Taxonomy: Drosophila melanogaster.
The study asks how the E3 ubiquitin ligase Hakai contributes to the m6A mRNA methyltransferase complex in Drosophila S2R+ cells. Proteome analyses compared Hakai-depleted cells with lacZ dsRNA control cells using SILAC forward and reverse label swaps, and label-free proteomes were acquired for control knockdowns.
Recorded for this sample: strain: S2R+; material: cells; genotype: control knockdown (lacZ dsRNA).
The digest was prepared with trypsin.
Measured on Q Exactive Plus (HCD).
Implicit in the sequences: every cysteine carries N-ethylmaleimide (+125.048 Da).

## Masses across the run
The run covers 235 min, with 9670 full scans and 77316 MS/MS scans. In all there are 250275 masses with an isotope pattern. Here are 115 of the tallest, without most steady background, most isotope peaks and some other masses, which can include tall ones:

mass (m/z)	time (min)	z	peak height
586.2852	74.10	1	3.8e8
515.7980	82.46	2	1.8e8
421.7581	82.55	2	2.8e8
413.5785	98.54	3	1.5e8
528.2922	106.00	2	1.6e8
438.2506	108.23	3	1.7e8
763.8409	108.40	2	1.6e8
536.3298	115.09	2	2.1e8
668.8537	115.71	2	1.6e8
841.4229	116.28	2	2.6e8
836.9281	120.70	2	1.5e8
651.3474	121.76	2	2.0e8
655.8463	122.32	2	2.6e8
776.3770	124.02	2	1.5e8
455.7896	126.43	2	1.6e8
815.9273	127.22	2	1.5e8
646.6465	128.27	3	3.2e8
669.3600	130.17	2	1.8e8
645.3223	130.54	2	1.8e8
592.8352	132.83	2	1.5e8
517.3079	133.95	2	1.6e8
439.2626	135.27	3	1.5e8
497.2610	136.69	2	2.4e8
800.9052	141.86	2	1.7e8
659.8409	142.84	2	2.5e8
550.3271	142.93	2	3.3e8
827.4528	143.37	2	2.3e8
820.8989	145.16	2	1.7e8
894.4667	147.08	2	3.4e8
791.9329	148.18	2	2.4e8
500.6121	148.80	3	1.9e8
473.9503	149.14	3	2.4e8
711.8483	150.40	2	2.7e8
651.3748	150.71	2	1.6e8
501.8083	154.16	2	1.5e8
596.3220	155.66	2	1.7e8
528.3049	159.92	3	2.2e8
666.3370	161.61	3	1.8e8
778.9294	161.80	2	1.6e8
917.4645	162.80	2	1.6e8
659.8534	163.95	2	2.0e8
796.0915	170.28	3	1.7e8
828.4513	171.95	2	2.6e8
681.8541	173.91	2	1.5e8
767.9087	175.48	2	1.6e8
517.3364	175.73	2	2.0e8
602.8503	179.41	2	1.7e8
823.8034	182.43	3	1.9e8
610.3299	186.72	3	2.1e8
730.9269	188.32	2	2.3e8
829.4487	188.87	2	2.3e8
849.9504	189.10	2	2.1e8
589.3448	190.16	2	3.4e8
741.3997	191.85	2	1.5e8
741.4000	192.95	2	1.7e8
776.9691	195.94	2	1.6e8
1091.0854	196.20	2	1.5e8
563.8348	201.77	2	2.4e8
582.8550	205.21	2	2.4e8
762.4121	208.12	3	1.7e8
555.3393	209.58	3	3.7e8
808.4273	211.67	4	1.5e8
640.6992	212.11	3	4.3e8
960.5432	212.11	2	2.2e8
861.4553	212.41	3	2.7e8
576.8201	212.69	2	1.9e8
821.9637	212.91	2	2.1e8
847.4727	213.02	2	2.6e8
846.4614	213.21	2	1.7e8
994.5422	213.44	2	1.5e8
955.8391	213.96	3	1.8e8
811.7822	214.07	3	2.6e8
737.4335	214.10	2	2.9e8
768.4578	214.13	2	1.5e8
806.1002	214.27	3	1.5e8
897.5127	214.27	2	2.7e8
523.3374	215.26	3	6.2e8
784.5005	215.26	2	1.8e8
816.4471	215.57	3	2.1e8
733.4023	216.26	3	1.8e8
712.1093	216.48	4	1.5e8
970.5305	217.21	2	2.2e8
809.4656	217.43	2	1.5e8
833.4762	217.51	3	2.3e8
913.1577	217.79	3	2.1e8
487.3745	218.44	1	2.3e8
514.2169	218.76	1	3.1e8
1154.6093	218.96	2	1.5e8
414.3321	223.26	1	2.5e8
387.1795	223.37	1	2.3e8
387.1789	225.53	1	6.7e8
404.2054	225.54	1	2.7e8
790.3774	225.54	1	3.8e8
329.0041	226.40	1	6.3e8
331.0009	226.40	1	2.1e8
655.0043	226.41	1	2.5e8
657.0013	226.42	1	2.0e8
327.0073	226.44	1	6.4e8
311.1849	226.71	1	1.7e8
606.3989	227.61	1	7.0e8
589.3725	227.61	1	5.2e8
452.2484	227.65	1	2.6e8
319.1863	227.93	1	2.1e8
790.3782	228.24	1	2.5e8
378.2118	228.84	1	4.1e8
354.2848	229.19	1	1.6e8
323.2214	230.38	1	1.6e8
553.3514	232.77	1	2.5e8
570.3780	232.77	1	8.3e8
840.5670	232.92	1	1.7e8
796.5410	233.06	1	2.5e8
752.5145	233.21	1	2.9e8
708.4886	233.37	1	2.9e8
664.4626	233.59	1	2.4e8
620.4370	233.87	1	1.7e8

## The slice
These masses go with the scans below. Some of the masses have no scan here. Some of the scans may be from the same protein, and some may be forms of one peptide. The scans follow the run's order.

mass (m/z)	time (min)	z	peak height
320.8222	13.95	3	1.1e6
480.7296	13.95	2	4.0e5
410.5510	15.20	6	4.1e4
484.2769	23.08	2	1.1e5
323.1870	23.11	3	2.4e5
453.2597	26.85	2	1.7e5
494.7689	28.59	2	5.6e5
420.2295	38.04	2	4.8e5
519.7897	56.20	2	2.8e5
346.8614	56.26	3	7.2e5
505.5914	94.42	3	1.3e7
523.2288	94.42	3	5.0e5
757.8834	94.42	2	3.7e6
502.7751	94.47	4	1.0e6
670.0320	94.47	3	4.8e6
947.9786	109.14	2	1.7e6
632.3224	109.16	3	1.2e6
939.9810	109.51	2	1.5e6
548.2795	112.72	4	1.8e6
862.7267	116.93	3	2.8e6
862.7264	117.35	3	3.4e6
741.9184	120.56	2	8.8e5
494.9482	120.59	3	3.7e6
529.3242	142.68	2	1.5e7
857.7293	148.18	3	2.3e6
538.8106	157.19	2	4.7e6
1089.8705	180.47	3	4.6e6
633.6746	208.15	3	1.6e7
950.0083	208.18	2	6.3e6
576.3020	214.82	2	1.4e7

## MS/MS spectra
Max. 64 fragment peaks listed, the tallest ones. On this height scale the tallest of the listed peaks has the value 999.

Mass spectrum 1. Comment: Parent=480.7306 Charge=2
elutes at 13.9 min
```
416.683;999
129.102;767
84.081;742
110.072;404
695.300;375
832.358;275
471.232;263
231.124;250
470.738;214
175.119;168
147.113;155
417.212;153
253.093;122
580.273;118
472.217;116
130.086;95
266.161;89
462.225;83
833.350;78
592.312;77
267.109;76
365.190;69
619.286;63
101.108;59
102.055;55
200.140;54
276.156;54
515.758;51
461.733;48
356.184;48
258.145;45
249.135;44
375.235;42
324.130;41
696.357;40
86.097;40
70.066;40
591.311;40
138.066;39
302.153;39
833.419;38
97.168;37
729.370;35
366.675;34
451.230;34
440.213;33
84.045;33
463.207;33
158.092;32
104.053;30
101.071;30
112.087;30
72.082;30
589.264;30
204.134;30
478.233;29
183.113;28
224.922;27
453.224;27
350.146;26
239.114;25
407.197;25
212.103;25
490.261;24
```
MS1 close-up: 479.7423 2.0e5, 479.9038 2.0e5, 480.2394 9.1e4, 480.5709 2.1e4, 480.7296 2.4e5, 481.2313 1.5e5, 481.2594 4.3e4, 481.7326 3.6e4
Labelled peaks:
| m/z | ion |
|---|---|
| 175.12 | y1 +R |
| 451.23 | y3 +FE |
| 580.27 | y4 +E |
| 695.30 | y5 +D |
| 832.36 | y6 +H |
| 416.68 | y6^2 |
| 266.16 | b2 +KH |
| 158.09 | y1-17 |
| 249.14 | b2-17 |
| 101.11 | a1 |
| 472.22 | precursor-17^2 |
| 84.05 | imm E-18 |
| 84.08 | imm K-17 |
| 102.06 | imm E |
| 110.07 | imm H |
| 112.09 | imm R-17 |
Best hit: KHDEFER
P(correct): 99%

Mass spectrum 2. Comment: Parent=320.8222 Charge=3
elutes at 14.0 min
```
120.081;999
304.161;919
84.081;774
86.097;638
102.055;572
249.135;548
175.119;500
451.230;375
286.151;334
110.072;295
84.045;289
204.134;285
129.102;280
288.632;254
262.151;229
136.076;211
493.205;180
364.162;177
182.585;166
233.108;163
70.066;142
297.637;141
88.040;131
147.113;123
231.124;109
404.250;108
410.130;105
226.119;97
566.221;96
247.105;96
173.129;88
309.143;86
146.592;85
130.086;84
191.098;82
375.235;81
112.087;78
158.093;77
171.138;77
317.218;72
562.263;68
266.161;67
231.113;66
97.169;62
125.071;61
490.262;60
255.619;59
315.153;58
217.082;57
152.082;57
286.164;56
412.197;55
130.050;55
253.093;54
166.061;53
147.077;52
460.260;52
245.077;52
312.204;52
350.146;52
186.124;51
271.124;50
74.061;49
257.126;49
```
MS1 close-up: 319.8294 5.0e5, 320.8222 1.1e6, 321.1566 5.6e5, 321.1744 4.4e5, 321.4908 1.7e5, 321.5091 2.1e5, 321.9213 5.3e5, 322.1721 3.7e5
The same neutral mass as scan 1, in a different charge state and at about the same time. Shared peaks include scan 1's b2, y1 and y3.
Labelled peaks:
| m/z | ion |
|---|---|
| 175.12 | y1 +R |
| 304.16 | y2 +E |
| 451.23 | y3 +F |
| 226.12 | y3^2 |
| 266.16 | b2 +KH |
| 191.10 | b3^2 +D |
| 255.62 | b4^2 +E |
| 158.09 | y1-17 |
| 286.15 | y2-18 |
| 562.26 | y4-18 |
| 249.14 | b2-17 |
| 125.07 | b2-17^2 |
| 364.16 | b3-17 |
| 182.59 | b3-17^2 |
| 493.21 | b4-17 |
| 247.11 | b4-17^2 |
| 217.08 | DE-28 internal |
| 245.08 | DE internal |
| 253.09 | HD internal |
| 84.05 | imm E-18 |
| 84.08 | imm K-17 |
| 88.04 | imm D |
| 102.06 | imm E |
| 110.07 | imm H |
| 112.09 | imm R-17 |
| 120.08 | imm F |
Best hit: KHDEFER
P(correct): 99%

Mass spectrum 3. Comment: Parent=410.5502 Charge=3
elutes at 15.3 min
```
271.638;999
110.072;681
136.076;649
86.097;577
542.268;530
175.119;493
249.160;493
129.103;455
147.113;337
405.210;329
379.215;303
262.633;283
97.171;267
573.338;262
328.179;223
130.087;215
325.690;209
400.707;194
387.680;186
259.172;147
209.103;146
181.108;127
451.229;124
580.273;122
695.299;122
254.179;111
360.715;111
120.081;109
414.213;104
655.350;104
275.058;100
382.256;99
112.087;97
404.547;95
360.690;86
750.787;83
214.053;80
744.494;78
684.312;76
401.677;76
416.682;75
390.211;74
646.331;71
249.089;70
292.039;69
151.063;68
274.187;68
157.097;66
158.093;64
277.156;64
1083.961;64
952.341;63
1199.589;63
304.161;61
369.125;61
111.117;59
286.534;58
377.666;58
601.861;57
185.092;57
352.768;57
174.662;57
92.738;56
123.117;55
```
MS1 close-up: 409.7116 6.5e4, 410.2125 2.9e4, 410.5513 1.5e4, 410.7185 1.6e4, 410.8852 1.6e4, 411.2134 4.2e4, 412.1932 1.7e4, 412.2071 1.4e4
Compared with scan 1, the neutral mass is about 269.18 Da heavier. Shared peaks include that scan's y1, y3, y4, y5 and y6^2.
Labelled peaks:
| m/z | ion |
|---|---|
| 175.12 | y1 +R |
| 304.16 | y2 +E |
| 451.23 | y3 +F |
| 580.27 | y4 +E |
| 695.30 | y5 +D |
| 416.68 | y6^2 +H |
| 325.69 | b5^2 |
| 390.21 | b6^2 +E |
| 158.09 | y1-17 |
| 259.17 | b4-18^2 |
| 404.55 | precursor-18^3 |
| 86.10 | imm L/I |
| 110.07 | imm H |
| 112.09 | imm R-17 |
| 120.08 | imm F |
Best hit: IRKHDEFER
P(correct): 95%

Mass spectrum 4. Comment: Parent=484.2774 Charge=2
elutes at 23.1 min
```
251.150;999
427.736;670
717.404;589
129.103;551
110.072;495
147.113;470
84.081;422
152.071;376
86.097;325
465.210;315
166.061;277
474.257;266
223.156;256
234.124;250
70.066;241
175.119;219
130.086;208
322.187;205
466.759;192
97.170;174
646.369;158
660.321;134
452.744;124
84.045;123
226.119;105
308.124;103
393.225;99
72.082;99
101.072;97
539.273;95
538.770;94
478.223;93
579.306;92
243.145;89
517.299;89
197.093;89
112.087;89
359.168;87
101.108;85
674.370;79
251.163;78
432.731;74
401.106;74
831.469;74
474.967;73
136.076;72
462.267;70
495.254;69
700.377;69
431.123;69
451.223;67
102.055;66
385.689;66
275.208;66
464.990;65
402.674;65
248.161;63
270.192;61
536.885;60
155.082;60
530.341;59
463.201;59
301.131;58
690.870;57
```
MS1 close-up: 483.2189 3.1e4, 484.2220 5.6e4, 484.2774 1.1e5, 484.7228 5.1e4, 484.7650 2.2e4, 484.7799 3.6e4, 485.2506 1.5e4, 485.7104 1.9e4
Labelled peaks:
| m/z | ion |
|---|---|
| 147.11 | y1 +K |
| 275.21 | y2 +K |
| 646.37 | y5 +AWN |
| 717.40 | y6 +A |
| 427.74 | y7^2 +H |
| 251.15 | b2 +LH |
| 322.19 | b3 +A |
| 393.23 | b4 +A |
| 579.31 | b5 +W |
| 129.10 | y1-18 |
| 130.09 | y1-17 |
| 700.38 | y6-17 |
| 223.16 | a2 |
| 243.15 | NK internal |
| 301.13 | WN internal |
| 84.08 | imm K-17 |
| 86.10 | imm L/I |
| 101.11 | imm K |
| 110.07 | imm H |
Best hit: LHAAWNKK
P(correct): 99%

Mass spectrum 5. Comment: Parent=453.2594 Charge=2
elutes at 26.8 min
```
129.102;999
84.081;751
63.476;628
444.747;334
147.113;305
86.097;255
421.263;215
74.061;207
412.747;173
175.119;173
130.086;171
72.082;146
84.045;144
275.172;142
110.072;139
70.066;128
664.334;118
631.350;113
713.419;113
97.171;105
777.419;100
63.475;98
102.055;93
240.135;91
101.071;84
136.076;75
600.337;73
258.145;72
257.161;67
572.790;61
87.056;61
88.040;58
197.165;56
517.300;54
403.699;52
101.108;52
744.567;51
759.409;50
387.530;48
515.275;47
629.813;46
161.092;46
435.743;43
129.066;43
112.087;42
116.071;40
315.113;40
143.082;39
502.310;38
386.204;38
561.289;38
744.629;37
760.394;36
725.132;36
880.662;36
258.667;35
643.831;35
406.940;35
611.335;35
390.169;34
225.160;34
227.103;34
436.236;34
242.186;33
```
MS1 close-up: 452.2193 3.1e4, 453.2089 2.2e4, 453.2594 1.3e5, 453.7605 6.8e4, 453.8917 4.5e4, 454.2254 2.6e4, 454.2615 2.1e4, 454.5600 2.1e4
Labelled peaks:
| m/z | ion |
|---|---|
| 147.11 | y1 +K |
| 275.17 | y2 +Q |
| 517.30 | y4 +LE |
| 664.33 | y5 +M[Oxidation] |
| 777.42 | y6 +I |
| 242.19 | b2 +KI |
| 502.31 | b4 +M[Oxidation]L |
| 631.35 | b5 +E |
| 759.41 | b6 +Q |
| 129.10 | y1-18 |
| 130.09 | y1-17 |
| 257.16 | y2-18 |
| 258.15 | y2-17 |
| 386.20 | y3-18 |
| 600.34 | y5-64 |
| 713.42 | y6-64 |
| 760.39 | y6-17 |
| 225.16 | b2-17 |
| 101.11 | a1 |
| 421.26 | precursor-64^2 |
| 444.75 | precursor-17^2 |
| 390.17 | M[Oxidation]LE internal |
| 84.05 | imm E-18 |
| 84.08 | imm K-17 |
| 86.10 | imm L/I |
| 101.07 | imm Q |
| 102.06 | imm E |
Best hit: KIM[Oxidation]LEQK
P(correct): 98%

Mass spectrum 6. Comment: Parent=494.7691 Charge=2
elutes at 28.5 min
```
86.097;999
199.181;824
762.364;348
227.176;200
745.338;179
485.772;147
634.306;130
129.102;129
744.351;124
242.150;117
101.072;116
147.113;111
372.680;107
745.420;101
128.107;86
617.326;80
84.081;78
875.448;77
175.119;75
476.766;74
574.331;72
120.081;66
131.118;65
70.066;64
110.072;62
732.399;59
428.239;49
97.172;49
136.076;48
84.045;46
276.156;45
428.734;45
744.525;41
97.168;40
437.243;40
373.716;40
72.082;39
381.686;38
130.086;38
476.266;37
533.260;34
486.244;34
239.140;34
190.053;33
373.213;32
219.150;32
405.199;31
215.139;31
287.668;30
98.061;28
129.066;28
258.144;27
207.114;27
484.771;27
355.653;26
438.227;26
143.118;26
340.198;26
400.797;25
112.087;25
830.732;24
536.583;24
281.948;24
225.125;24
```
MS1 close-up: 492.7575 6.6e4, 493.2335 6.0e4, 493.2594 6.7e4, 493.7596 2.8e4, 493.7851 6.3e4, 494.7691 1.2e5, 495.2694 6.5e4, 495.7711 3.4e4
Labelled peaks:
| m/z | ion |
|---|---|
| 147.11 | y1 +K |
| 276.16 | y2 +E |
| 405.20 | y3 +E |
| 533.26 | y4 +Q |
| 634.31 | y5 +T |
| 762.36 | y6 +Q |
| 381.69 | y6^2 |
| 875.45 | y7 +I |
| 438.23 | y7^2 |
| 227.18 | b2 +LI |
| 129.10 | y1-18 |
| 130.09 | y1-17 |
| 258.14 | y2-18 |
| 744.35 | y6-18 |
| 745.34 | y6-17 |
| 372.68 | y6-18^2 |
| 199.18 | a2 |
| 242.15 | IQ internal |
| 84.05 | imm E-18 |
| 84.08 | imm K-17 |
| 86.10 | imm L/I |
| 101.07 | imm Q |
Best hit: LIQTQEEK
P(correct): 99%

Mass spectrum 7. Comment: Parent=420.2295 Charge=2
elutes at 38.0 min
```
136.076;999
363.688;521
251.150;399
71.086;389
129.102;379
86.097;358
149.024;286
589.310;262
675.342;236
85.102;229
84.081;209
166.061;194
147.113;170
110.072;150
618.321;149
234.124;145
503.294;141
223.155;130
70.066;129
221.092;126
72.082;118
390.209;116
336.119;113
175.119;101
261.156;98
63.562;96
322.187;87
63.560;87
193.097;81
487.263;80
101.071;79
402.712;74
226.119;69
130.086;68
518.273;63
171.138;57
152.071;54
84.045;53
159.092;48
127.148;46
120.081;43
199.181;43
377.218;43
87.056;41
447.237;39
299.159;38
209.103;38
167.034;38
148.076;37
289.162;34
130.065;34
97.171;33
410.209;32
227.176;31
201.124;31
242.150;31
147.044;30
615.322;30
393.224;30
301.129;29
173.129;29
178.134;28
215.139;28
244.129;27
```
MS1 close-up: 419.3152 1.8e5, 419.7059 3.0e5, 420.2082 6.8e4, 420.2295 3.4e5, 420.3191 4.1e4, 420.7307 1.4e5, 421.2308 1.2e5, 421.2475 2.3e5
Against scan 4, this peptide measures about 128.10 Da lighter. Recurring here: that scan's b2, b3, b4 and y1. Moved by the same mass, divided by the ion's charge: scan 4's y5 to 518.27 (y4 here), y6 to 589.31 (y5 here), y7^2 to 363.69 (y6^2 here).
Labelled peaks:
| m/z | ion |
|---|---|
| 147.11 | y1 +K |
| 261.16 | y2 +N |
| 447.24 | y3 +W |
| 518.27 | y4 +A |
| 589.31 | y5 +A |
| 363.69 | y6^2 +H |
| 251.15 | b2 +LH |
| 322.19 | b3 +A |
| 393.22 | b4 +A |
| 129.10 | y1-18 |
| 130.09 | y1-17 |
| 244.13 | y2-17 |
| 675.34 | b6-18 |
| 223.16 | a2 |
| 84.08 | imm K-17 |
| 86.10 | imm L/I |
| 87.06 | imm N |
| 110.07 | imm H |
| 159.09 | imm W |
Best hit: LHAAWNK
P(correct): 99%
Probable co-eluting peptide: YGDLTNR (2+), giving y1 175.12, b2 221.09, y2 289.16, b3 336.12, y3 390.21, y4 503.29, y5 618.32

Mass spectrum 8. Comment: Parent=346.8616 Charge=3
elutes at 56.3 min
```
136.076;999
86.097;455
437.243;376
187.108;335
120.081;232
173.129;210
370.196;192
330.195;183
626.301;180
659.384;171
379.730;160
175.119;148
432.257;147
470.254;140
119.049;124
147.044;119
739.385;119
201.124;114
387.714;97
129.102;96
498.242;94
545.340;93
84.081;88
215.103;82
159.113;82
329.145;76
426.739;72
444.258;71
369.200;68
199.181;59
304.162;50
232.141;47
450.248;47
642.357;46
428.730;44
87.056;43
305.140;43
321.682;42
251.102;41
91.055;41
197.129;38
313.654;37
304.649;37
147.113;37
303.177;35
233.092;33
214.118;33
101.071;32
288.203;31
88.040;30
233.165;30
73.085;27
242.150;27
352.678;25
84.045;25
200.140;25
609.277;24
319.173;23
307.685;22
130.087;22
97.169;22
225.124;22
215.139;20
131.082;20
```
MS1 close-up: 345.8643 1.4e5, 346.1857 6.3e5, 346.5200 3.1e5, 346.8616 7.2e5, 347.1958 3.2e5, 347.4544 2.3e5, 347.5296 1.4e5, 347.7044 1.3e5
Labelled peaks:
| m/z | ion |
|---|---|
| 175.12 | y1 +R |
| 232.14 | y2 +G |
| 369.20 | y3 +H |
| 498.24 | y4 +E |
| 626.30 | y5 +Q |
| 313.65 | y5^2 |
| 739.39 | y6 +L |
| 370.20 | y6^2 |
| 426.74 | y7^2 +L |
| 470.25 | y8^2 +S |
| 187.11 | b2 +VS |
| 609.28 | y5-17 |
| 304.65 | y5-18^2 |
| 305.14 | y5-17^2 |
| 159.11 | a2 |
| 84.05 | imm E-18 |
| 86.10 | imm L/I |
| 101.07 | imm Q |
Best hit: VSLLQEHGR
P(correct): 99%

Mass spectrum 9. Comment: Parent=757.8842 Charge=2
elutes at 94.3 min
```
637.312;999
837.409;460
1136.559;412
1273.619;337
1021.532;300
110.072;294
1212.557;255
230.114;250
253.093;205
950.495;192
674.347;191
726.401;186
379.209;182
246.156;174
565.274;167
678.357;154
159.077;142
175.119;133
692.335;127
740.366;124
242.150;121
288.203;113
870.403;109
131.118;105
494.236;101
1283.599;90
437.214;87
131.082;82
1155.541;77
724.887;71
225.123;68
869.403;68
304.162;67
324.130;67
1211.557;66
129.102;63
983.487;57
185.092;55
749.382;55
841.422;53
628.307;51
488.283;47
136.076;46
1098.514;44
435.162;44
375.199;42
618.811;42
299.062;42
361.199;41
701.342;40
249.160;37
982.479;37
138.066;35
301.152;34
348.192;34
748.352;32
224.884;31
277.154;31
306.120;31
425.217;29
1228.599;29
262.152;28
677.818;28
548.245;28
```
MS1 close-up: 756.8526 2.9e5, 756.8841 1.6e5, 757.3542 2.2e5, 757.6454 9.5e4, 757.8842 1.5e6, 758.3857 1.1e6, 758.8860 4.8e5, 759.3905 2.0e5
Labelled peaks:
| m/z | ion |
|---|---|
| 175.12 | y1 +R |
| 246.16 | y2 +A |
| 375.20 | y3 +E |
| 488.28 | y4 +I |
| 674.35 | y6 +GE |
| 837.41 | y7 +Y |
| 950.50 | y8 +I |
| 1021.53 | y9 +A |
| 1136.56 | y10 +D |
| 1273.62 | y11 +H |
| 637.31 | y11^2 |
| 701.34 | y12^2 +Q |
| 242.15 | b2 +IQ |
| 379.21 | b3 +H |
| 494.24 | b4 +D |
| 565.27 | b5 +A |
| 678.36 | b6 +I |
| 841.42 | b7 +Y |
| 628.31 | y11-18^2 |
| 692.34 | y12-18^2 |
| 225.12 | b2-17 |
| 361.20 | b3-18 |
| 548.25 | b5-17 |
| 249.16 | IY-28 internal |
| 253.09 | HD internal |
| 277.15 | IY internal |
| 324.13 | HDA internal |
| 348.19 | AIY internal |
| 437.21 | HDAI internal |
| 110.07 | imm H |
| 136.08 | imm Y |
Best hit: IQHDAIYGEIEAR
P(correct): 99%

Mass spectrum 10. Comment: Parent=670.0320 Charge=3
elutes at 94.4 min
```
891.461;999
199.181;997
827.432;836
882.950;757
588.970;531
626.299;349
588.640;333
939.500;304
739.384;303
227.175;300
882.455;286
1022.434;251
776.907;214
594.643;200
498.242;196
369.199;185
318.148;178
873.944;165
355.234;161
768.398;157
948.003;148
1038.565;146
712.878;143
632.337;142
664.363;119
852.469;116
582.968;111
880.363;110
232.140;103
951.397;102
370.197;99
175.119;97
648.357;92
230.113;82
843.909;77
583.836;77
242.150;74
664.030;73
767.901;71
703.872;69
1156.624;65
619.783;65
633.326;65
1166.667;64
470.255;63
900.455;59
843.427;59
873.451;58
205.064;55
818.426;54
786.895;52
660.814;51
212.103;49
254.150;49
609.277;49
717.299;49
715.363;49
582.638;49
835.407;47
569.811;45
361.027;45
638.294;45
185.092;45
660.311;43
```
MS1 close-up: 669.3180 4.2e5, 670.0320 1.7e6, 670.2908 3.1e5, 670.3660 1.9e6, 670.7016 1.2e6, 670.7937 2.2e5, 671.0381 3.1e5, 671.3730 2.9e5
Compared with scan 8, the neutral mass is about 969.51 Da heavier. Shared peaks include scan 8's y1, y2, y3, y4, y5, y6, y6^2 and y8^2. Shifted by that mass: that scan's b2 to 1156.62 (b10 here).
Labelled peaks:
| m/z | ion |
|---|---|
| 175.12 | y1 +R |
| 232.14 | y2 +G |
| 369.20 | y3 +H |
| 498.24 | y4 +E |
| 626.30 | y5 +Q |
| 739.38 | y6 +L |
| 370.20 | y6^2 |
| 852.47 | y7 +L |
| 939.50 | y8 +S |
| 470.26 | y8^2 |
| 1038.57 | y9 +V |
| 1166.67 | y10 +K |
| 583.84 | y10^2 |
| 648.36 | y11^2 +E |
| 712.88 | y12^2 +E |
| 776.91 | y13^2 +Q |
| 827.43 | y14^2 +T |
| 891.46 | y15^2 +Q |
| 594.64 | y15^3 |
| 948.00 | y16^2 +I |
| 632.34 | y16^3 |
| 227.18 | b2 +LI |
| 355.23 | b3 +Q |
| 1156.62 | b10 |
| 609.28 | y5-17 |
| 703.87 | y12-18^2 |
| 767.90 | y13-18^2 |
| 768.40 | y13-17^2 |
| 818.43 | y14-18^2 |
| 882.46 | y15-18^2 |
| 882.95 | y15-17^2 |
| 569.81 | b10-18^2 |
| 199.18 | a2 |
| 664.03 | precursor-18^3 |
| 664.36 | precursor-17^3 |
| 212.10 | QT-18 internal |
| 230.11 | QT internal |
| 242.15 | IQ internal |
Best hit: LIQTQEEKVSLLQEHGR
P(correct): 99%
Probable co-eluting peptide: M[Oxidation]GIAAYNAECR (2+), giving b2 205.06, b3 318.15, y5 717.30, y6 880.36, y7 951.40, y8 1022.43

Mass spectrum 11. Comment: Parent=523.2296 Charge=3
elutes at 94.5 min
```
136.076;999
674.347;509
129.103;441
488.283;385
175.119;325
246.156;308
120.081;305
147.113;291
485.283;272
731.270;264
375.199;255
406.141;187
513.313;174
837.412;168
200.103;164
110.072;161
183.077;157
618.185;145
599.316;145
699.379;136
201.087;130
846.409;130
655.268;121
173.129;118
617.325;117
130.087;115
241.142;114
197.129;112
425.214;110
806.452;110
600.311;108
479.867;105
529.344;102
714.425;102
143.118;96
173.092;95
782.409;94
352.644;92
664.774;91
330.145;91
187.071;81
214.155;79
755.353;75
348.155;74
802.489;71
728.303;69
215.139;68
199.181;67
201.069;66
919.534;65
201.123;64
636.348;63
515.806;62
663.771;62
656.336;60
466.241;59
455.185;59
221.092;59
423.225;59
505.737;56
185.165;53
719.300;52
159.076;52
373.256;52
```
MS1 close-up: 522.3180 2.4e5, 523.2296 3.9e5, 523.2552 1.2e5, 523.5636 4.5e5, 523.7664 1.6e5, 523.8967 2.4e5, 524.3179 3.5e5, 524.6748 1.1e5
Relative to scan 9, the neutral mass is about 52.91 Da heavier. The peaks in common include that scan's y1, y2, y3, y4, y6 and y7. Moved by the same mass, divided by the ion's charge: scan 9's b5 to 618.19, b6 to 731.27, y11^2 to 663.77.
Labelled peaks:
| m/z | ion |
|---|---|
| 175.12 | y1 +R |
| 246.16 | y2 +A |
| 375.20 | y3 +E |
| 488.28 | y4 +I |
| 617.33 | y5 +E |
| 674.35 | y6 +G |
| 837.41 | y7 +Y |
| 663.77 | y11^2 |
| 618.19 | b5 |
| 731.27 | b6 +I |
| 599.32 | y5-18 |
| 656.34 | y6-18 |
| 214.16 | a2 |
| 159.08 | GE-28 internal |
| 173.09 | EA-28 internal |
| 183.08 | EA-18 internal |
| 187.07 | GE internal |
| 201.09 | EA internal |
| 221.09 | YG internal |
| 110.07 | imm H |
| 136.08 | imm Y |
Best hit: IQHDAIYGEIEAR, carrying an iron(III) ion in place of three protons (+52.911 Da) at an undetermined site
P(correct): 90%

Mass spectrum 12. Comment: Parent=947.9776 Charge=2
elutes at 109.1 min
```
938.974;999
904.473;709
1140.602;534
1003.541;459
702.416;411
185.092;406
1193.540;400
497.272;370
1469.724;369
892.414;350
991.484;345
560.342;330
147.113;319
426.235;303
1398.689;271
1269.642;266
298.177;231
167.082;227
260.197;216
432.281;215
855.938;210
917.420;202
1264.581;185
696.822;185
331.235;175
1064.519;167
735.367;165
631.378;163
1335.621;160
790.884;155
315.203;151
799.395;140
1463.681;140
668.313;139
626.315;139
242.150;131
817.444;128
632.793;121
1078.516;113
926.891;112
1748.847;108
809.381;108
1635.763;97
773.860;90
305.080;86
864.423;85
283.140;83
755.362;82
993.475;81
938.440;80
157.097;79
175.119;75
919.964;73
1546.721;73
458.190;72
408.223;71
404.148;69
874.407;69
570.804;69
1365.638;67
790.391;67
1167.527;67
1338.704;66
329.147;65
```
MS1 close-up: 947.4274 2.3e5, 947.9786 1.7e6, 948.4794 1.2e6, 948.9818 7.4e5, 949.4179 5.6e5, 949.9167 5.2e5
Labelled peaks:
| m/z | ion |
|---|---|
| 147.11 | y1 +K |
| 260.20 | y2 +L |
| 331.24 | y3 +A |
| 432.28 | y4 +T |
| 560.34 | y6 +GA |
| 631.38 | y7 +A |
| 702.42 | y8 +A |
| 817.44 | y9 +D |
| 904.47 | y10 +S |
| 1003.54 | y11 +V |
| 1140.60 | y12 +H |
| 570.80 | y12^2 |
| 1269.64 | y13 +E |
| 1398.69 | y14 +E |
| 1469.72 | y15 +A |
| 735.37 | y15^2 |
| 799.40 | y16^2 +Q |
| 855.94 | y17^2 +L |
| 185.09 | b2 +[Acetyl]-AA |
| 298.18 | b3 +L |
| 426.24 | b4 +Q |
| 497.27 | b5 +A |
| 626.32 | b6 +E |
| 755.36 | b7 +E |
| 892.41 | b8 +H |
| 991.48 | b9 +V |
| 1078.52 | b10 +S |
| 1193.54 | b11 +D |
| 1264.58 | b12 +A |
| 632.79 | b12^2 |
| 1335.62 | b13 +A |
| 668.31 | b13^2 |
| 696.82 | b14^2 +G |
| 1463.68 | b15 +A |
| 1635.76 | b17 +TA |
| 1748.85 | b18 +L |
| 790.39 | y16-18^2 |
| 790.88 | y16-17^2 |
| 167.08 | b2-18 |
| 408.22 | b4-18 |
| 874.41 | b8-18 |
| 1546.72 | b16-18 |
| 773.86 | b16-18^2 |
| 809.38 | b17-18^2 |
| 157.10 | a2 |
| 864.42 | a8 |
| 938.97 | precursor-18^2 |
| 242.15 | LQ internal |
| 329.15 | QAE internal |
| 458.19 | QAEE internal |
Best hit: [Acetyl]-AALQAEEHVSDAAGATALK
P(correct): 35%

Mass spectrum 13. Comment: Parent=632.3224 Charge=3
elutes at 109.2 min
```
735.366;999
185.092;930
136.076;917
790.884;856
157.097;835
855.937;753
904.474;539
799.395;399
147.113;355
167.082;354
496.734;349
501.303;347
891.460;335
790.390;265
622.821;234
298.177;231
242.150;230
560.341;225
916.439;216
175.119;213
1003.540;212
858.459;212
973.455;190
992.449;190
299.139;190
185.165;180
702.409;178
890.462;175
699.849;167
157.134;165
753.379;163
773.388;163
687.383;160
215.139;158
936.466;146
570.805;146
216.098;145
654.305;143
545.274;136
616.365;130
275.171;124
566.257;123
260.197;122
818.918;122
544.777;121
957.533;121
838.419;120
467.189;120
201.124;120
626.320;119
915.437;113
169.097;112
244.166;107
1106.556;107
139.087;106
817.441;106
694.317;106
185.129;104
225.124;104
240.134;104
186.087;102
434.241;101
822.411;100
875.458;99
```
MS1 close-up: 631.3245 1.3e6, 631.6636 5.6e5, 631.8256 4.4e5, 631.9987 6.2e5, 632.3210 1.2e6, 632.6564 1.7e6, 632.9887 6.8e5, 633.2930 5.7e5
Labelled peaks:
| m/z | ion |
|---|---|
| 147.11 | y1 +K |
| 260.20 | y2 +L |
| 560.34 | y6 |
| 702.41 | y8 +AA |
| 817.44 | y9 +D |
| 904.47 | y10 +S |
| 1003.54 | y11 +V |
| 570.81 | y12^2 +H |
| 699.85 | y14^2 +EE |
| 735.37 | y15^2 +A |
| 799.40 | y16^2 +Q |
| 855.94 | y17^2 +L |
| 891.46 | y18^2 +A |
| 185.09 | b2 +[Acetyl]-AA |
| 298.18 | b3 +L |
| 626.32 | b6 +QAE |
| 790.39 | y16-18^2 |
| 790.88 | y16-17^2 |
| 167.08 | b2-18 |
| 157.10 | a2 |
| 157.13 | AL-28 internal |
| 185.13 | AL internal |
| 242.15 | LQ internal |
| 467.19 | AEEH internal |
Best hit: [Acetyl]-AALQAEEHVSDAAGATALK
P(correct): 85%

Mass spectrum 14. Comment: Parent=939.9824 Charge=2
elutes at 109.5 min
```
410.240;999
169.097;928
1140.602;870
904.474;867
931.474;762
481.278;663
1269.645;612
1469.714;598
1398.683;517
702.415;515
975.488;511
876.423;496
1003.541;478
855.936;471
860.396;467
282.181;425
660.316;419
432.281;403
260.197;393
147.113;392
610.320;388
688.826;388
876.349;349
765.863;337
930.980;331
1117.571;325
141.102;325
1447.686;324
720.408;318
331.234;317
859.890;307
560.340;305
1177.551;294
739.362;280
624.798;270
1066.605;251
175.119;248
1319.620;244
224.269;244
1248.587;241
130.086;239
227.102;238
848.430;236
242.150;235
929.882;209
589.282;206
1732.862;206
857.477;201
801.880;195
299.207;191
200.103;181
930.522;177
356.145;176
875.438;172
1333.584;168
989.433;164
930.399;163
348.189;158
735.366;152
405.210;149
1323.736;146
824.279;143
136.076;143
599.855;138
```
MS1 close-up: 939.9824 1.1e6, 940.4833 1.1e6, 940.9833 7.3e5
Compared with scan 13, the neutral mass is about 16.00 Da lighter. Shared peaks include that scan's y1, y2, y6, y8, y10, y11, y15^2 and y17^2. Shifted by that mass: that scan's b2 to 169.10, b3 to 282.18, b6 to 610.32.
Labelled peaks:
| m/z | ion |
|---|---|
| 147.11 | y1 +K |
| 260.20 | y2 +L |
| 331.23 | y3 +A |
| 432.28 | y4 +T |
| 560.34 | y6 +GA |
| 702.42 | y8 +AA |
| 904.47 | y10 +SD |
| 1003.54 | y11 +V |
| 1140.60 | y12 +H |
| 1269.65 | y13 +E |
| 1398.68 | y14 +E |
| 1469.71 | y15 +A |
| 735.37 | y15^2 |
| 855.94 | y17^2 +LQ |
| 169.10 | b2 +[Delta:H(2)C(2)]-AA |
| 282.18 | b3 +L |
| 410.24 | b4 +Q |
| 481.28 | b5 +A |
| 610.32 | b6 +E |
| 739.36 | b7 +E |
| 876.42 | b8 +H |
| 975.49 | b9 +V |
| 1177.55 | b11 +SD |
| 589.28 | b11^2 |
| 1248.59 | b12 +A |
| 624.80 | b12^2 |
| 1319.62 | b13 +A |
| 660.32 | b13^2 |
| 688.83 | b14^2 +G |
| 1447.69 | b15 +A |
| 1732.86 | b18 +TAL |
| 130.09 | y1-17 |
| 765.86 | b16-18^2 |
| 801.88 | b17-17^2 |
| 141.10 | a2 |
| 848.43 | a8 |
| 930.98 | precursor-18^2 |
| 931.47 | precursor-17^2 |
| 200.10 | QA internal |
| 242.15 | LQ internal |
Best hit: [Delta:H(2)C(2)]-AALQAEEHVSDAAGATALK
P(correct): 80%

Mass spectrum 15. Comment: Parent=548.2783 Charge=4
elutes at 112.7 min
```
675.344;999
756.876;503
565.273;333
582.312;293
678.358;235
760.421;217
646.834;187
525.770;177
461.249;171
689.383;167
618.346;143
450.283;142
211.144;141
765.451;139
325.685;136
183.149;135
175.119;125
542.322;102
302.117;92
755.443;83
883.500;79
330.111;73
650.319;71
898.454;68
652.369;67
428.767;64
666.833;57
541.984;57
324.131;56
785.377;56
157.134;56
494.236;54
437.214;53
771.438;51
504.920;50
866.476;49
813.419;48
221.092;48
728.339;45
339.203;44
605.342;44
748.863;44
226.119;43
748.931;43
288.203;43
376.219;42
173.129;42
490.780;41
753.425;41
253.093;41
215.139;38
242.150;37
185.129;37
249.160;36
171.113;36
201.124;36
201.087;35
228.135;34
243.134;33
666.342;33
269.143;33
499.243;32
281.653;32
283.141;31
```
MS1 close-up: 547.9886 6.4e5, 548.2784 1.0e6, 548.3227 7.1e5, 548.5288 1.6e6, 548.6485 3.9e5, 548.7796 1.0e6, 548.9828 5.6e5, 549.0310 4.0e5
Compared with scan 9, the neutral mass is about 675.33 Da heavier. Recurring here: that scan's b2, b4, b5, b6 and y1.
Labelled peaks:
| m/z | ion |
|---|---|
| 175.12 | y1 +R |
| 450.28 | y3 +KF |
| 461.25 | y7^2 |
| 525.77 | y8^2 +E |
| 582.31 | y9^2 +I |
| 646.83 | y10^2 +E |
| 675.34 | y11^2 +G |
| 756.88 | y12^2 +Y |
| 504.92 | y12^3 |
| 813.42 | y13^2 +I |
| 650.32 | y16^3 +HDA |
| 242.15 | b2 +IQ |
| 494.24 | b4 +HD |
| 565.27 | b5 +A |
| 283.14 | b5^2 |
| 678.36 | b6 +I |
| 666.34 | y11-18^2 |
| 666.83 | y11-17^2 |
| 157.13 | AI-28 internal |
| 185.13 | AI internal |
| 201.09 | EA internal |
| 215.14 | EI-28 internal |
| 221.09 | YG internal |
| 243.13 | EI internal |
| 253.09 | HD internal |
| 324.13 | HDA internal |
| 437.21 | HDAI internal |
Best hit: IQHDAIYGEIEAREDKFR
P(correct): 99%
Probable co-eluting peptide: LNKVTQSLAAGLETAK (3+), giving b2 228.14, y6 618.35, y7 689.38, y8 760.42, b7 771.44

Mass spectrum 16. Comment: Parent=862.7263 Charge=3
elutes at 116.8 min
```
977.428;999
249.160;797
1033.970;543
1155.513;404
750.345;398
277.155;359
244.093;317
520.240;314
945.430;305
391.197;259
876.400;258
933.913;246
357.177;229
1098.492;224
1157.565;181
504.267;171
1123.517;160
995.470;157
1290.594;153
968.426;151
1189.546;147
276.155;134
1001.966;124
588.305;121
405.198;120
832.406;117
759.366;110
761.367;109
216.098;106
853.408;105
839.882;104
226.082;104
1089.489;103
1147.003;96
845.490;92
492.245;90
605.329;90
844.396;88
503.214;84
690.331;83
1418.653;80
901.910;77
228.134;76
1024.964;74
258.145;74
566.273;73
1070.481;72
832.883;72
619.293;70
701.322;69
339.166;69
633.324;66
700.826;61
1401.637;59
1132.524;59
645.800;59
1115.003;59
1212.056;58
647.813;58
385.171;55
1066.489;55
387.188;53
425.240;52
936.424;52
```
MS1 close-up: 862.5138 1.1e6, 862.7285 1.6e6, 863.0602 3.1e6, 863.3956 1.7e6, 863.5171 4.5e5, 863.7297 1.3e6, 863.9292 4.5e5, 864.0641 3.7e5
Labelled peaks:
| m/z | ion |
|---|---|
| 276.16 | y2 +EK |
| 405.20 | y3 +E |
| 504.27 | y4 +V |
| 619.29 | y5 +D |
| 690.33 | y6 +A |
| 761.37 | y7 +A |
| 832.41 | y8 +A |
| 995.47 | y9 +Y |
| 1132.52 | y10 +H |
| 1189.55 | y11 +G |
| 1290.59 | y12 +T |
| 645.80 | y12^2 |
| 1418.65 | y13 +Q |
| 759.37 | y14^2 +V |
| 832.88 | y15^2 +M[Oxidation] |
| 876.40 | y16^2 +S |
| 933.91 | y17^2 +D |
| 977.43 | y18^2 +S |
| 1033.97 | y19^2 +L |
| 1098.49 | y20^2 +E |
| 1155.51 | y21^2 +N |
| 1212.06 | y22^2 +L |
| 277.16 | b2 +YL |
| 391.20 | b3 +N |
| 520.24 | b4 +E |
| 633.32 | b5 +L |
| 258.15 | y2-18 |
| 387.19 | y3-18 |
| 1401.64 | y13-17 |
| 700.83 | y13-18^2 |
| 701.32 | y13-17^2 |
| 844.40 | y16-64^2 |
| 901.91 | y17-64^2 |
| 945.43 | y18-64^2 |
| 968.43 | y18-18^2 |
| 1001.97 | y19-64^2 |
| 1024.96 | y19-18^2 |
| 1066.49 | y20-64^2 |
| 1089.49 | y20-18^2 |
| 1123.52 | y21-64^2 |
| 503.21 | b4-17 |
| 1147.00 | b21-18^2 |
| 249.16 | a2 |
| 492.25 | a4 |
| 605.33 | a5 |
| 216.10 | NE-28 internal |
| 226.08 | NE-18 internal |
| 228.13 | LN internal |
| 244.09 | NE internal |
| 339.17 | LNE-18 internal |
| 357.18 | LNE internal |
Best hit: YLNELSDSM[Oxidation]VQTGHYAAADVEEK
P(correct): 99%

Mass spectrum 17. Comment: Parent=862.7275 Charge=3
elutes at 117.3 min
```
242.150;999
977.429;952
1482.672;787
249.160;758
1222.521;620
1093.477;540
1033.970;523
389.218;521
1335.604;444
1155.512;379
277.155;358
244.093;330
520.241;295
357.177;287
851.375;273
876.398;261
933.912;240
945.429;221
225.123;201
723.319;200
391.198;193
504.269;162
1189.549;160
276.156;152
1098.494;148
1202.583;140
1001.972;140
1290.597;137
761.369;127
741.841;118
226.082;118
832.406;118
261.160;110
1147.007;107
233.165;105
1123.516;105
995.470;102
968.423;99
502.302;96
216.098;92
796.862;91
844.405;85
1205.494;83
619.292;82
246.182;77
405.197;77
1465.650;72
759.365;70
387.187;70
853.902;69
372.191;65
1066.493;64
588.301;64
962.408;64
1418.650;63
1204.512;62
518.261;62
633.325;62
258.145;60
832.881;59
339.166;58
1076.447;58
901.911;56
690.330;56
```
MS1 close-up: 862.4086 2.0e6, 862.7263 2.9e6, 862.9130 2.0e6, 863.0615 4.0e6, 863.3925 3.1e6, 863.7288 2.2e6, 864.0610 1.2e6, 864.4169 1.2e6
Same precursor as scan 16. Recurring here: that scan's y14^2, y15^2, y16^2, y17^2, y18^2, y19^2, y20^2 and y21^2.
Labelled peaks:
| m/z | ion |
|---|---|
| 276.16 | y2 +EK |
| 405.20 | y3 +E |
| 504.27 | y4 +V |
| 619.29 | y5 +D |
| 690.33 | y6 +A |
| 761.37 | y7 +A |
| 832.41 | y8 +A |
| 995.47 | y9 +Y |
| 1189.55 | y11 +GH |
| 1290.60 | y12 +T |
| 1418.65 | y13 +Q |
| 759.37 | y14^2 +V |
| 832.88 | y15^2 +M[Oxidation] |
| 876.40 | y16^2 +S |
| 933.91 | y17^2 +D |
| 977.43 | y18^2 +S |
| 1033.97 | y19^2 +L |
| 1098.49 | y20^2 +E |
| 1155.51 | y21^2 +N |
| 277.16 | b2 +YL |
| 391.20 | b3 +N |
| 520.24 | b4 +E |
| 633.33 | b5 +L |
| 258.15 | y2-18 |
| 387.19 | y3-18 |
| 844.41 | y16-64^2 |
| 901.91 | y17-64^2 |
| 945.43 | y18-64^2 |
| 968.42 | y18-18^2 |
| 1001.97 | y19-64^2 |
| 1066.49 | y20-64^2 |
| 1123.52 | y21-64^2 |
| 1147.01 | b21-18^2 |
| 249.16 | a2 |
| 216.10 | NE-28 internal |
| 226.08 | NE-18 internal |
| 244.09 | NE internal |
| 339.17 | LNE-18 internal |
| 357.18 | LNE internal |
Best hit: YLNELSDSM[Oxidation]VQTGHYAAADVEEK
P(correct): 99%

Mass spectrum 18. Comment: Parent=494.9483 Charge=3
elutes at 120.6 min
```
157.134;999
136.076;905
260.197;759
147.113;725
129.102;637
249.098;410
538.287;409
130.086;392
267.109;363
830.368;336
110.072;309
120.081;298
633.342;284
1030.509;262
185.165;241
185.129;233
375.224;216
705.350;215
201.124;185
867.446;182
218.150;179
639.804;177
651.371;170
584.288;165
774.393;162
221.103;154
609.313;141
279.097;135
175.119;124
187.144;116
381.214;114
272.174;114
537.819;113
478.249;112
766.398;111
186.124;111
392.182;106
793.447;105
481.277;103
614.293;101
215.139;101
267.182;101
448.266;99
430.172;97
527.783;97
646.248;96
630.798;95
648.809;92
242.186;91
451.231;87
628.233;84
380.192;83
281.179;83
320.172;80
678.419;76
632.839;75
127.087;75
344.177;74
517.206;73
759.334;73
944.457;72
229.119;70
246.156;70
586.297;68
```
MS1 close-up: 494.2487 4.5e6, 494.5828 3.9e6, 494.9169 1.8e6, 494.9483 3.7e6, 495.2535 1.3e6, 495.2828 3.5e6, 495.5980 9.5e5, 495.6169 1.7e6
Labelled peaks:
| m/z | ion |
|---|---|
| 147.11 | y1 +K |
| 218.15 | y2 +A |
| 381.21 | y3 +Y |
| 678.42 | y6 +ALL |
| 793.45 | y7 +D |
| 320.17 | b2 +RY |
| 448.27 | b3 +K |
| 281.18 | b4^2 +L |
| 129.10 | y1-18 |
| 130.09 | y1-17 |
| 201.12 | y2-17 |
| 272.17 | b4-18^2 |
| 136.08 | imm Y |
Best hit: RYKLEDALLYAK
P(correct): 99%
Probable co-eluting peptide: ALEHYTDLYDIK (3+), giving b2 185.13, y2 260.20, y3 375.22, b4 451.23, y4 538.29, b5 614.29, y5 651.37, y6 766.40, b7 830.37, y7 867.45, y8 1030.51

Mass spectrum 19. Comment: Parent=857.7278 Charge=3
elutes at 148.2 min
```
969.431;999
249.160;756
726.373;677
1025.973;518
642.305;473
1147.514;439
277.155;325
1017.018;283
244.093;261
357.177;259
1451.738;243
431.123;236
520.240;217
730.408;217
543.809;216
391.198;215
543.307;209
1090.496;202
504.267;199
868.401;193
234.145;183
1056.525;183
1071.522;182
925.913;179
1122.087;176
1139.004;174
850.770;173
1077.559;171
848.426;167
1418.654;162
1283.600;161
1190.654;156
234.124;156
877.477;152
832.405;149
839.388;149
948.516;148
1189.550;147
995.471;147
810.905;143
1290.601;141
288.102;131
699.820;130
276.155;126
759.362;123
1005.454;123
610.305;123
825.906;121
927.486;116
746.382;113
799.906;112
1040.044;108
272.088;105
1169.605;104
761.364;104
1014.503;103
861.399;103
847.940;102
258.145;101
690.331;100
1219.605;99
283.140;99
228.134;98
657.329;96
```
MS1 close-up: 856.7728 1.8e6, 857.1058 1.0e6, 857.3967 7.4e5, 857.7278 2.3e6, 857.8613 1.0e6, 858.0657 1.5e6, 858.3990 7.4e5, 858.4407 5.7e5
Labelled peaks:
| m/z | ion |
|---|---|
| 276.16 | y2 +EK |
| 504.27 | y4 +VE |
| 690.33 | y6 +AD |
| 761.36 | y7 +A |
| 832.41 | y8 +A |
| 995.47 | y9 +Y |
| 1189.55 | y11 +GH |
| 1290.60 | y12 +T |
| 1418.65 | y13 +Q |
| 759.36 | y14^2 +V |
| 868.40 | y16^2 +SM |
| 925.91 | y17^2 +D |
| 969.43 | y18^2 +S |
| 1025.97 | y19^2 +L |
| 1090.50 | y20^2 +E |
| 1147.51 | y21^2 +N |
| 277.16 | b2 +YL |
| 391.20 | b3 +N |
| 520.24 | b4 +E |
| 258.15 | y2-18 |
| 1139.00 | b21-18^2 |
| 249.16 | a2 |
| 228.13 | LN internal |
| 244.09 | NE internal |
| 357.18 | LNE internal |
Best hit: YLNELSDSMVQTGHYAAADVEEK via the M+1 peak
P(correct): 99%

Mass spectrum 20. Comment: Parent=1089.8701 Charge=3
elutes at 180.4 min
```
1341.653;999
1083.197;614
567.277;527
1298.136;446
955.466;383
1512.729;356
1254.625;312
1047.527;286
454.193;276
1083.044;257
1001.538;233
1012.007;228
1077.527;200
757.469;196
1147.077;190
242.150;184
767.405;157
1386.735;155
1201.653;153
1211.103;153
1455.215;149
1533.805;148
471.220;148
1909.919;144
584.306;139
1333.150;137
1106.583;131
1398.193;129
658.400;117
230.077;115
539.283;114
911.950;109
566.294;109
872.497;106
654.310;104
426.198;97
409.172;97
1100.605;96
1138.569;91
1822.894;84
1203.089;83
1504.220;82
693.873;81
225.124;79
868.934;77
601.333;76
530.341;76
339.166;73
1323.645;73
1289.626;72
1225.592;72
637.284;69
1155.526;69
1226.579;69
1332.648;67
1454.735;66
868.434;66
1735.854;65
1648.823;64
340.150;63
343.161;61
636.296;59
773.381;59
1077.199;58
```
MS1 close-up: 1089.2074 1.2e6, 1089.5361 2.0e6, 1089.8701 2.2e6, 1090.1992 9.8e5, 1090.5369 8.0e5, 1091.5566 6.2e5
Labelled peaks:
| m/z | ion |
|---|---|
| 530.34 | y4 |
| 658.40 | y5 +Q |
| 757.47 | y6 +V |
| 872.50 | y7 +D |
| 1001.54 | y8 +E |
| 1100.61 | y9 +V |
| 1201.65 | y10 +T |
| 601.33 | y10^2 |
| 1386.74 | y12 +GQ |
| 693.87 | y12^2 |
| 1533.81 | y13 +F |
| 767.41 | y13^2 |
| 1648.82 | y14 +D |
| 1735.85 | y15 +S |
| 868.43 | y15^2 |
| 1822.89 | y16 +S |
| 911.95 | y16^2 |
| 1909.92 | y17 +S |
| 955.47 | y17^2 |
| 1012.01 | y18^2 +L |
| 1047.53 | y19^2 +A |
| 1083.04 | y20^2 +A |
| 1147.08 | y21^2 +Q |
| 1211.10 | y22^2 +Q |
| 1254.63 | y23^2 +S |
| 1298.14 | y24^2 +S |
| 1341.65 | y25^2 +S |
| 1398.19 | y26^2 +L |
| 1455.22 | y27^2 +N |
| 1512.73 | y28^2 +D |
| 242.15 | b2 +QI |
| 471.22 | b4 +DN |
| 584.31 | b5 +L |
| 1138.57 | y21-17^2 |
| 1289.63 | y24-17^2 |
| 1332.65 | y25-18^2 |
| 1333.15 | y25-17^2 |
| 1504.22 | y28-17^2 |
| 225.12 | b2-17 |
| 339.17 | b3-18 |
| 340.15 | b3-17 |
| 454.19 | b4-17 |
| 566.29 | b5-18 |
| 567.28 | b5-17 |
| 654.31 | b6-17 |
| 1155.53 | b11-17 |
| 1225.59 | b12-18 |
| 1083.20 | precursor-18^3 |
| 230.08 | DN internal |
| 343.16 | IDN internal |
| 868.93 | y15^2 M+1 |
Best hit: QIDNLSSSQQAALSSSDFGQTVEDVQNKIR via the M+2 peak
P(correct): 99%

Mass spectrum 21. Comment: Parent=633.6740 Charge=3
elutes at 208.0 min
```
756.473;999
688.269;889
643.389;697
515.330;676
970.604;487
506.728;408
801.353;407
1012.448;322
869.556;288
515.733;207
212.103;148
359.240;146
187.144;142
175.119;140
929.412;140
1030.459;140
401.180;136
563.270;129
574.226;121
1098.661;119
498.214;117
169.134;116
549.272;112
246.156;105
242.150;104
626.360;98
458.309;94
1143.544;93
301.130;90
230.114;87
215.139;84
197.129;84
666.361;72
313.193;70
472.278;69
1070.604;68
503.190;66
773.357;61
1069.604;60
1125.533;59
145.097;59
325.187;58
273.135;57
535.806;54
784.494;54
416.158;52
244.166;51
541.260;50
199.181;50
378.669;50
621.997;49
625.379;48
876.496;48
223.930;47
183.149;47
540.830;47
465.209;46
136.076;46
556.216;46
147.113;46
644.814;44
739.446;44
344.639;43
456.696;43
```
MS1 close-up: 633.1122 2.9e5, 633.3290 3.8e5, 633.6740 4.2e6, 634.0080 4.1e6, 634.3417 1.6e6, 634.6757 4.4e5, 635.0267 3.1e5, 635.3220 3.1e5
Labelled peaks:
| m/z | ion |
|---|---|
| 175.12 | y1 +R |
| 246.16 | y2 +A |
| 359.24 | y3 +L |
| 458.31 | y4 +V |
| 515.33 | y5 +G |
| 643.39 | y6 +Q |
| 756.47 | y7 +L |
| 869.56 | y8 +I |
| 970.60 | y9 +T |
| 1098.66 | y10 +Q |
| 301.13 | b2 +HY |
| 416.16 | b3 +D |
| 503.19 | b4 +S |
| 574.23 | b5 +A |
| 688.27 | b6 +N |
| 344.64 | b6^2 |
| 801.35 | b7 +I |
| 401.18 | b7^2 |
| 929.41 | b8 +Q |
| 465.21 | b8^2 |
| 1030.46 | b9 +T |
| 515.73 | b9^2 |
| 1143.54 | b10 +I |
| 626.36 | y6-17 |
| 739.45 | y7-17 |
| 540.83 | y10-18^2 |
| 556.22 | b5-18 |
| 456.70 | b8-17^2 |
| 1012.45 | b9-18 |
| 506.73 | b9-18^2 |
| 1125.53 | b10-18 |
| 563.27 | b10-18^2 |
| 273.14 | a2 |
| 773.36 | a7 |
| 187.14 | TI-28 internal |
| 197.13 | TI-18 internal |
| 212.10 | QT-18 internal |
| 215.14 | TI internal |
| 230.11 | QT internal |
| 242.15 | IQ internal |
| 136.08 | imm Y |
Best hit: HYDSANIQTILQGVLAR
P(correct): 99%

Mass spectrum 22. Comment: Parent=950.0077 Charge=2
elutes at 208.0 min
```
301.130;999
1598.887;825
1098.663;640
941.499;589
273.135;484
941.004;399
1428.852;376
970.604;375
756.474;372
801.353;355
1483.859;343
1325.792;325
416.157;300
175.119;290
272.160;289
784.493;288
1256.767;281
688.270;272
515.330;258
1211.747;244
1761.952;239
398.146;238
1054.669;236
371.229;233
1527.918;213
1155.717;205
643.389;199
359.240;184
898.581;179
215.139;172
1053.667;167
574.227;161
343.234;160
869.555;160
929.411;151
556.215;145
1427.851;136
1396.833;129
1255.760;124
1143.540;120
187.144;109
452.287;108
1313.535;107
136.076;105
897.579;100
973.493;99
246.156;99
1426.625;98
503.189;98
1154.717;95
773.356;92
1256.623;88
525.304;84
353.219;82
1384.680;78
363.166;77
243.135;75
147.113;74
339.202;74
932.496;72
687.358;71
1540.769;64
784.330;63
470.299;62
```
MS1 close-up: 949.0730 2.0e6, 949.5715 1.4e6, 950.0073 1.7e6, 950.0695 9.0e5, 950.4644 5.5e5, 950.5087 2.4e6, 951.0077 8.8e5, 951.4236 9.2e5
Same neutral mass as scan 21, in a different charge state and at about the same time. Shared peaks include that scan's y2, y3, y5, y6, y7, y8, y9 and y10.
Labelled peaks:
| m/z | ion |
|---|---|
| 175.12 | y1 +R |
| 246.16 | y2 +A |
| 359.24 | y3 +L |
| 515.33 | y5 +GV |
| 643.39 | y6 +Q |
| 756.47 | y7 +L |
| 869.56 | y8 +I |
| 970.60 | y9 +T |
| 1098.66 | y10 +Q |
| 1211.75 | y11 +I |
| 1325.79 | y12 +N |
| 1396.83 | y13 +A |
| 1483.86 | y14 +S |
| 1598.89 | y15 +D |
| 1761.95 | y16 +Y |
| 301.13 | b2 +HY |
| 416.16 | b3 +D |
| 503.19 | b4 +S |
| 574.23 | b5 +A |
| 688.27 | b6 +N |
| 801.35 | b7 +I |
| 929.41 | b8 +Q |
| 1143.54 | b10 +TI |
| 1256.62 | b11 +L |
| 1384.68 | b12 +Q |
| 1540.77 | b14 +GV |
| 398.15 | b3-18 |
| 556.22 | b5-18 |
| 784.33 | b7-17 |
| 273.14 | a2 |
| 773.36 | a7 |
| 941.00 | precursor-18^2 |
| 941.50 | precursor-17^2 |
| 136.08 | imm Y |
Best hit: HYDSANIQTILQGVLAR
P(correct): 99%
Probable co-eluting peptide: TLGVVTATTGVLPQLSVIK (2+), giving y1 147.11, b2 215.14, b3 272.16, b4 371.23, b5 470.30, y7 784.49, y8 897.58, y10 1053.67, y11 1154.72, y12 1255.76, y14 1427.85

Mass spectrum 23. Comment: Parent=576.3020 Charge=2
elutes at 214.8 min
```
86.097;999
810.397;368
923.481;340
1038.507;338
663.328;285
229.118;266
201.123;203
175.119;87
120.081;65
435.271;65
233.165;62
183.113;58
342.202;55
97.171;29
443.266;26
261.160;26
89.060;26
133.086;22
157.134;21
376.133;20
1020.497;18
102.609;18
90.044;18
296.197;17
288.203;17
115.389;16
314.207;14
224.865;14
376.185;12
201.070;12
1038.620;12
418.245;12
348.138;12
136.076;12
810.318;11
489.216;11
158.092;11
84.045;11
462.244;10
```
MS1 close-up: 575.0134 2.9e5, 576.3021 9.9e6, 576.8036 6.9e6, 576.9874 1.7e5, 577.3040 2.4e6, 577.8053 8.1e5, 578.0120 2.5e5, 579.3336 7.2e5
Labelled peaks:
| m/z | ion |
|---|---|
| 175.12 | y1 +R |
| 288.20 | y2 +L |
| 435.27 | y3 +F |
| 663.33 | y4 +C |
| 810.40 | y5 +F |
| 923.48 | y6 +L |
| 462.24 | y6^2 |
| 1038.51 | y7 +D |
| 229.12 | b2 +ID |
| 342.20 | b3 +L |
| 158.09 | y1-17 |
| 418.25 | y3-17 |
| 1020.50 | y7-18 |
| 201.12 | a2 |
| 314.21 | a3 |
| 233.17 | LF-28 internal |
| 261.16 | LF internal |
| 348.14 | FC-28 internal |
| 376.13 | FC internal |
| 376.19 | DLF internal |
| 489.22 | LFC internal |
| 86.10 | imm L/I |
| 120.08 | imm F |
Best hit: IDLFCFLR
P(correct): 99%

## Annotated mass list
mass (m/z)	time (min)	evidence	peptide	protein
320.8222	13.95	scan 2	KHDEFER	kst
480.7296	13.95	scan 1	KHDEFER	kst
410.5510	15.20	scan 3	IRKHDEFER	kst
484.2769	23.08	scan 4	LHAAWNKK	kst
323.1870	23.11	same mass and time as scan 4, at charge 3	LHAAWNKK	kst
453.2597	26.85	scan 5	KIM[Oxidation]LEQK	kst
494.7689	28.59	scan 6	LIQTQEEK	kst
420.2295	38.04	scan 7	LHAAWNK	kst
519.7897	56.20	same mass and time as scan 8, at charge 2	VSLLQEHGR	kst
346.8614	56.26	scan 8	VSLLQEHGR	kst
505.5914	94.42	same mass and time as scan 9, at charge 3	IQHDAIYGEIEAR	kst
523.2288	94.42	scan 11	IQHDAIYGEIEAR, carrying an iron(III) ion in place of three protons (+52.911 Da) at an undetermined site	kst
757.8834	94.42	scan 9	IQHDAIYGEIEAR	kst
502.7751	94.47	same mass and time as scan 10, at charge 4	LIQTQEEKVSLLQEHGR	kst
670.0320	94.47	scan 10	LIQTQEEKVSLLQEHGR	kst
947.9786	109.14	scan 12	[Acetyl]-AALQAEEHVSDAAGATALK (only a guess)	kst, if the peptide is right
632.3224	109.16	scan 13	[Acetyl]-AALQAEEHVSDAAGATALK	kst
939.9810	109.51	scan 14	[Delta:H(2)C(2)]-AALQAEEHVSDAAGATALK (uncertain)	kst, if the peptide is right
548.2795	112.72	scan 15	IQHDAIYGEIEAREDKFR	kst
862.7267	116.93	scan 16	YLNELSDSM[Oxidation]VQTGHYAAADVEEK	kst
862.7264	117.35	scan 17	YLNELSDSM[Oxidation]VQTGHYAAADVEEK	kst
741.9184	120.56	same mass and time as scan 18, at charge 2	RYKLEDALLYAK	kst
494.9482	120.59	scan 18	RYKLEDALLYAK	kst
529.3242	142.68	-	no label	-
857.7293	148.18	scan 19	YLNELSDSMVQTGHYAAADVEEK via the M+1 peak	kst
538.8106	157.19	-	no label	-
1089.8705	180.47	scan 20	QIDNLSSSQQAALSSSDFGQTVEDVQNKIR via the M+2 peak	kst
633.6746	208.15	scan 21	HYDSANIQTILQGVLAR	kst
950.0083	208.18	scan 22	HYDSANIQTILQGVLAR	kst
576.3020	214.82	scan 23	IDLFCFLR	kst

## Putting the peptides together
- Scans 1, 2, 3, 4, 5, 6, 7, 8, 9, 10, 11, 13, 15, 16, 17, 18, 19, 20, 21, 22 and 23: 16 peptides of Karst, isoform E (kst, A8JNJ6). These scans cover residues 2102-2161, 2172-2194, 2198-2251, 2258-2274 and 2286-2297 of its 4337 residues. Scans 12 and 14 may belong here too.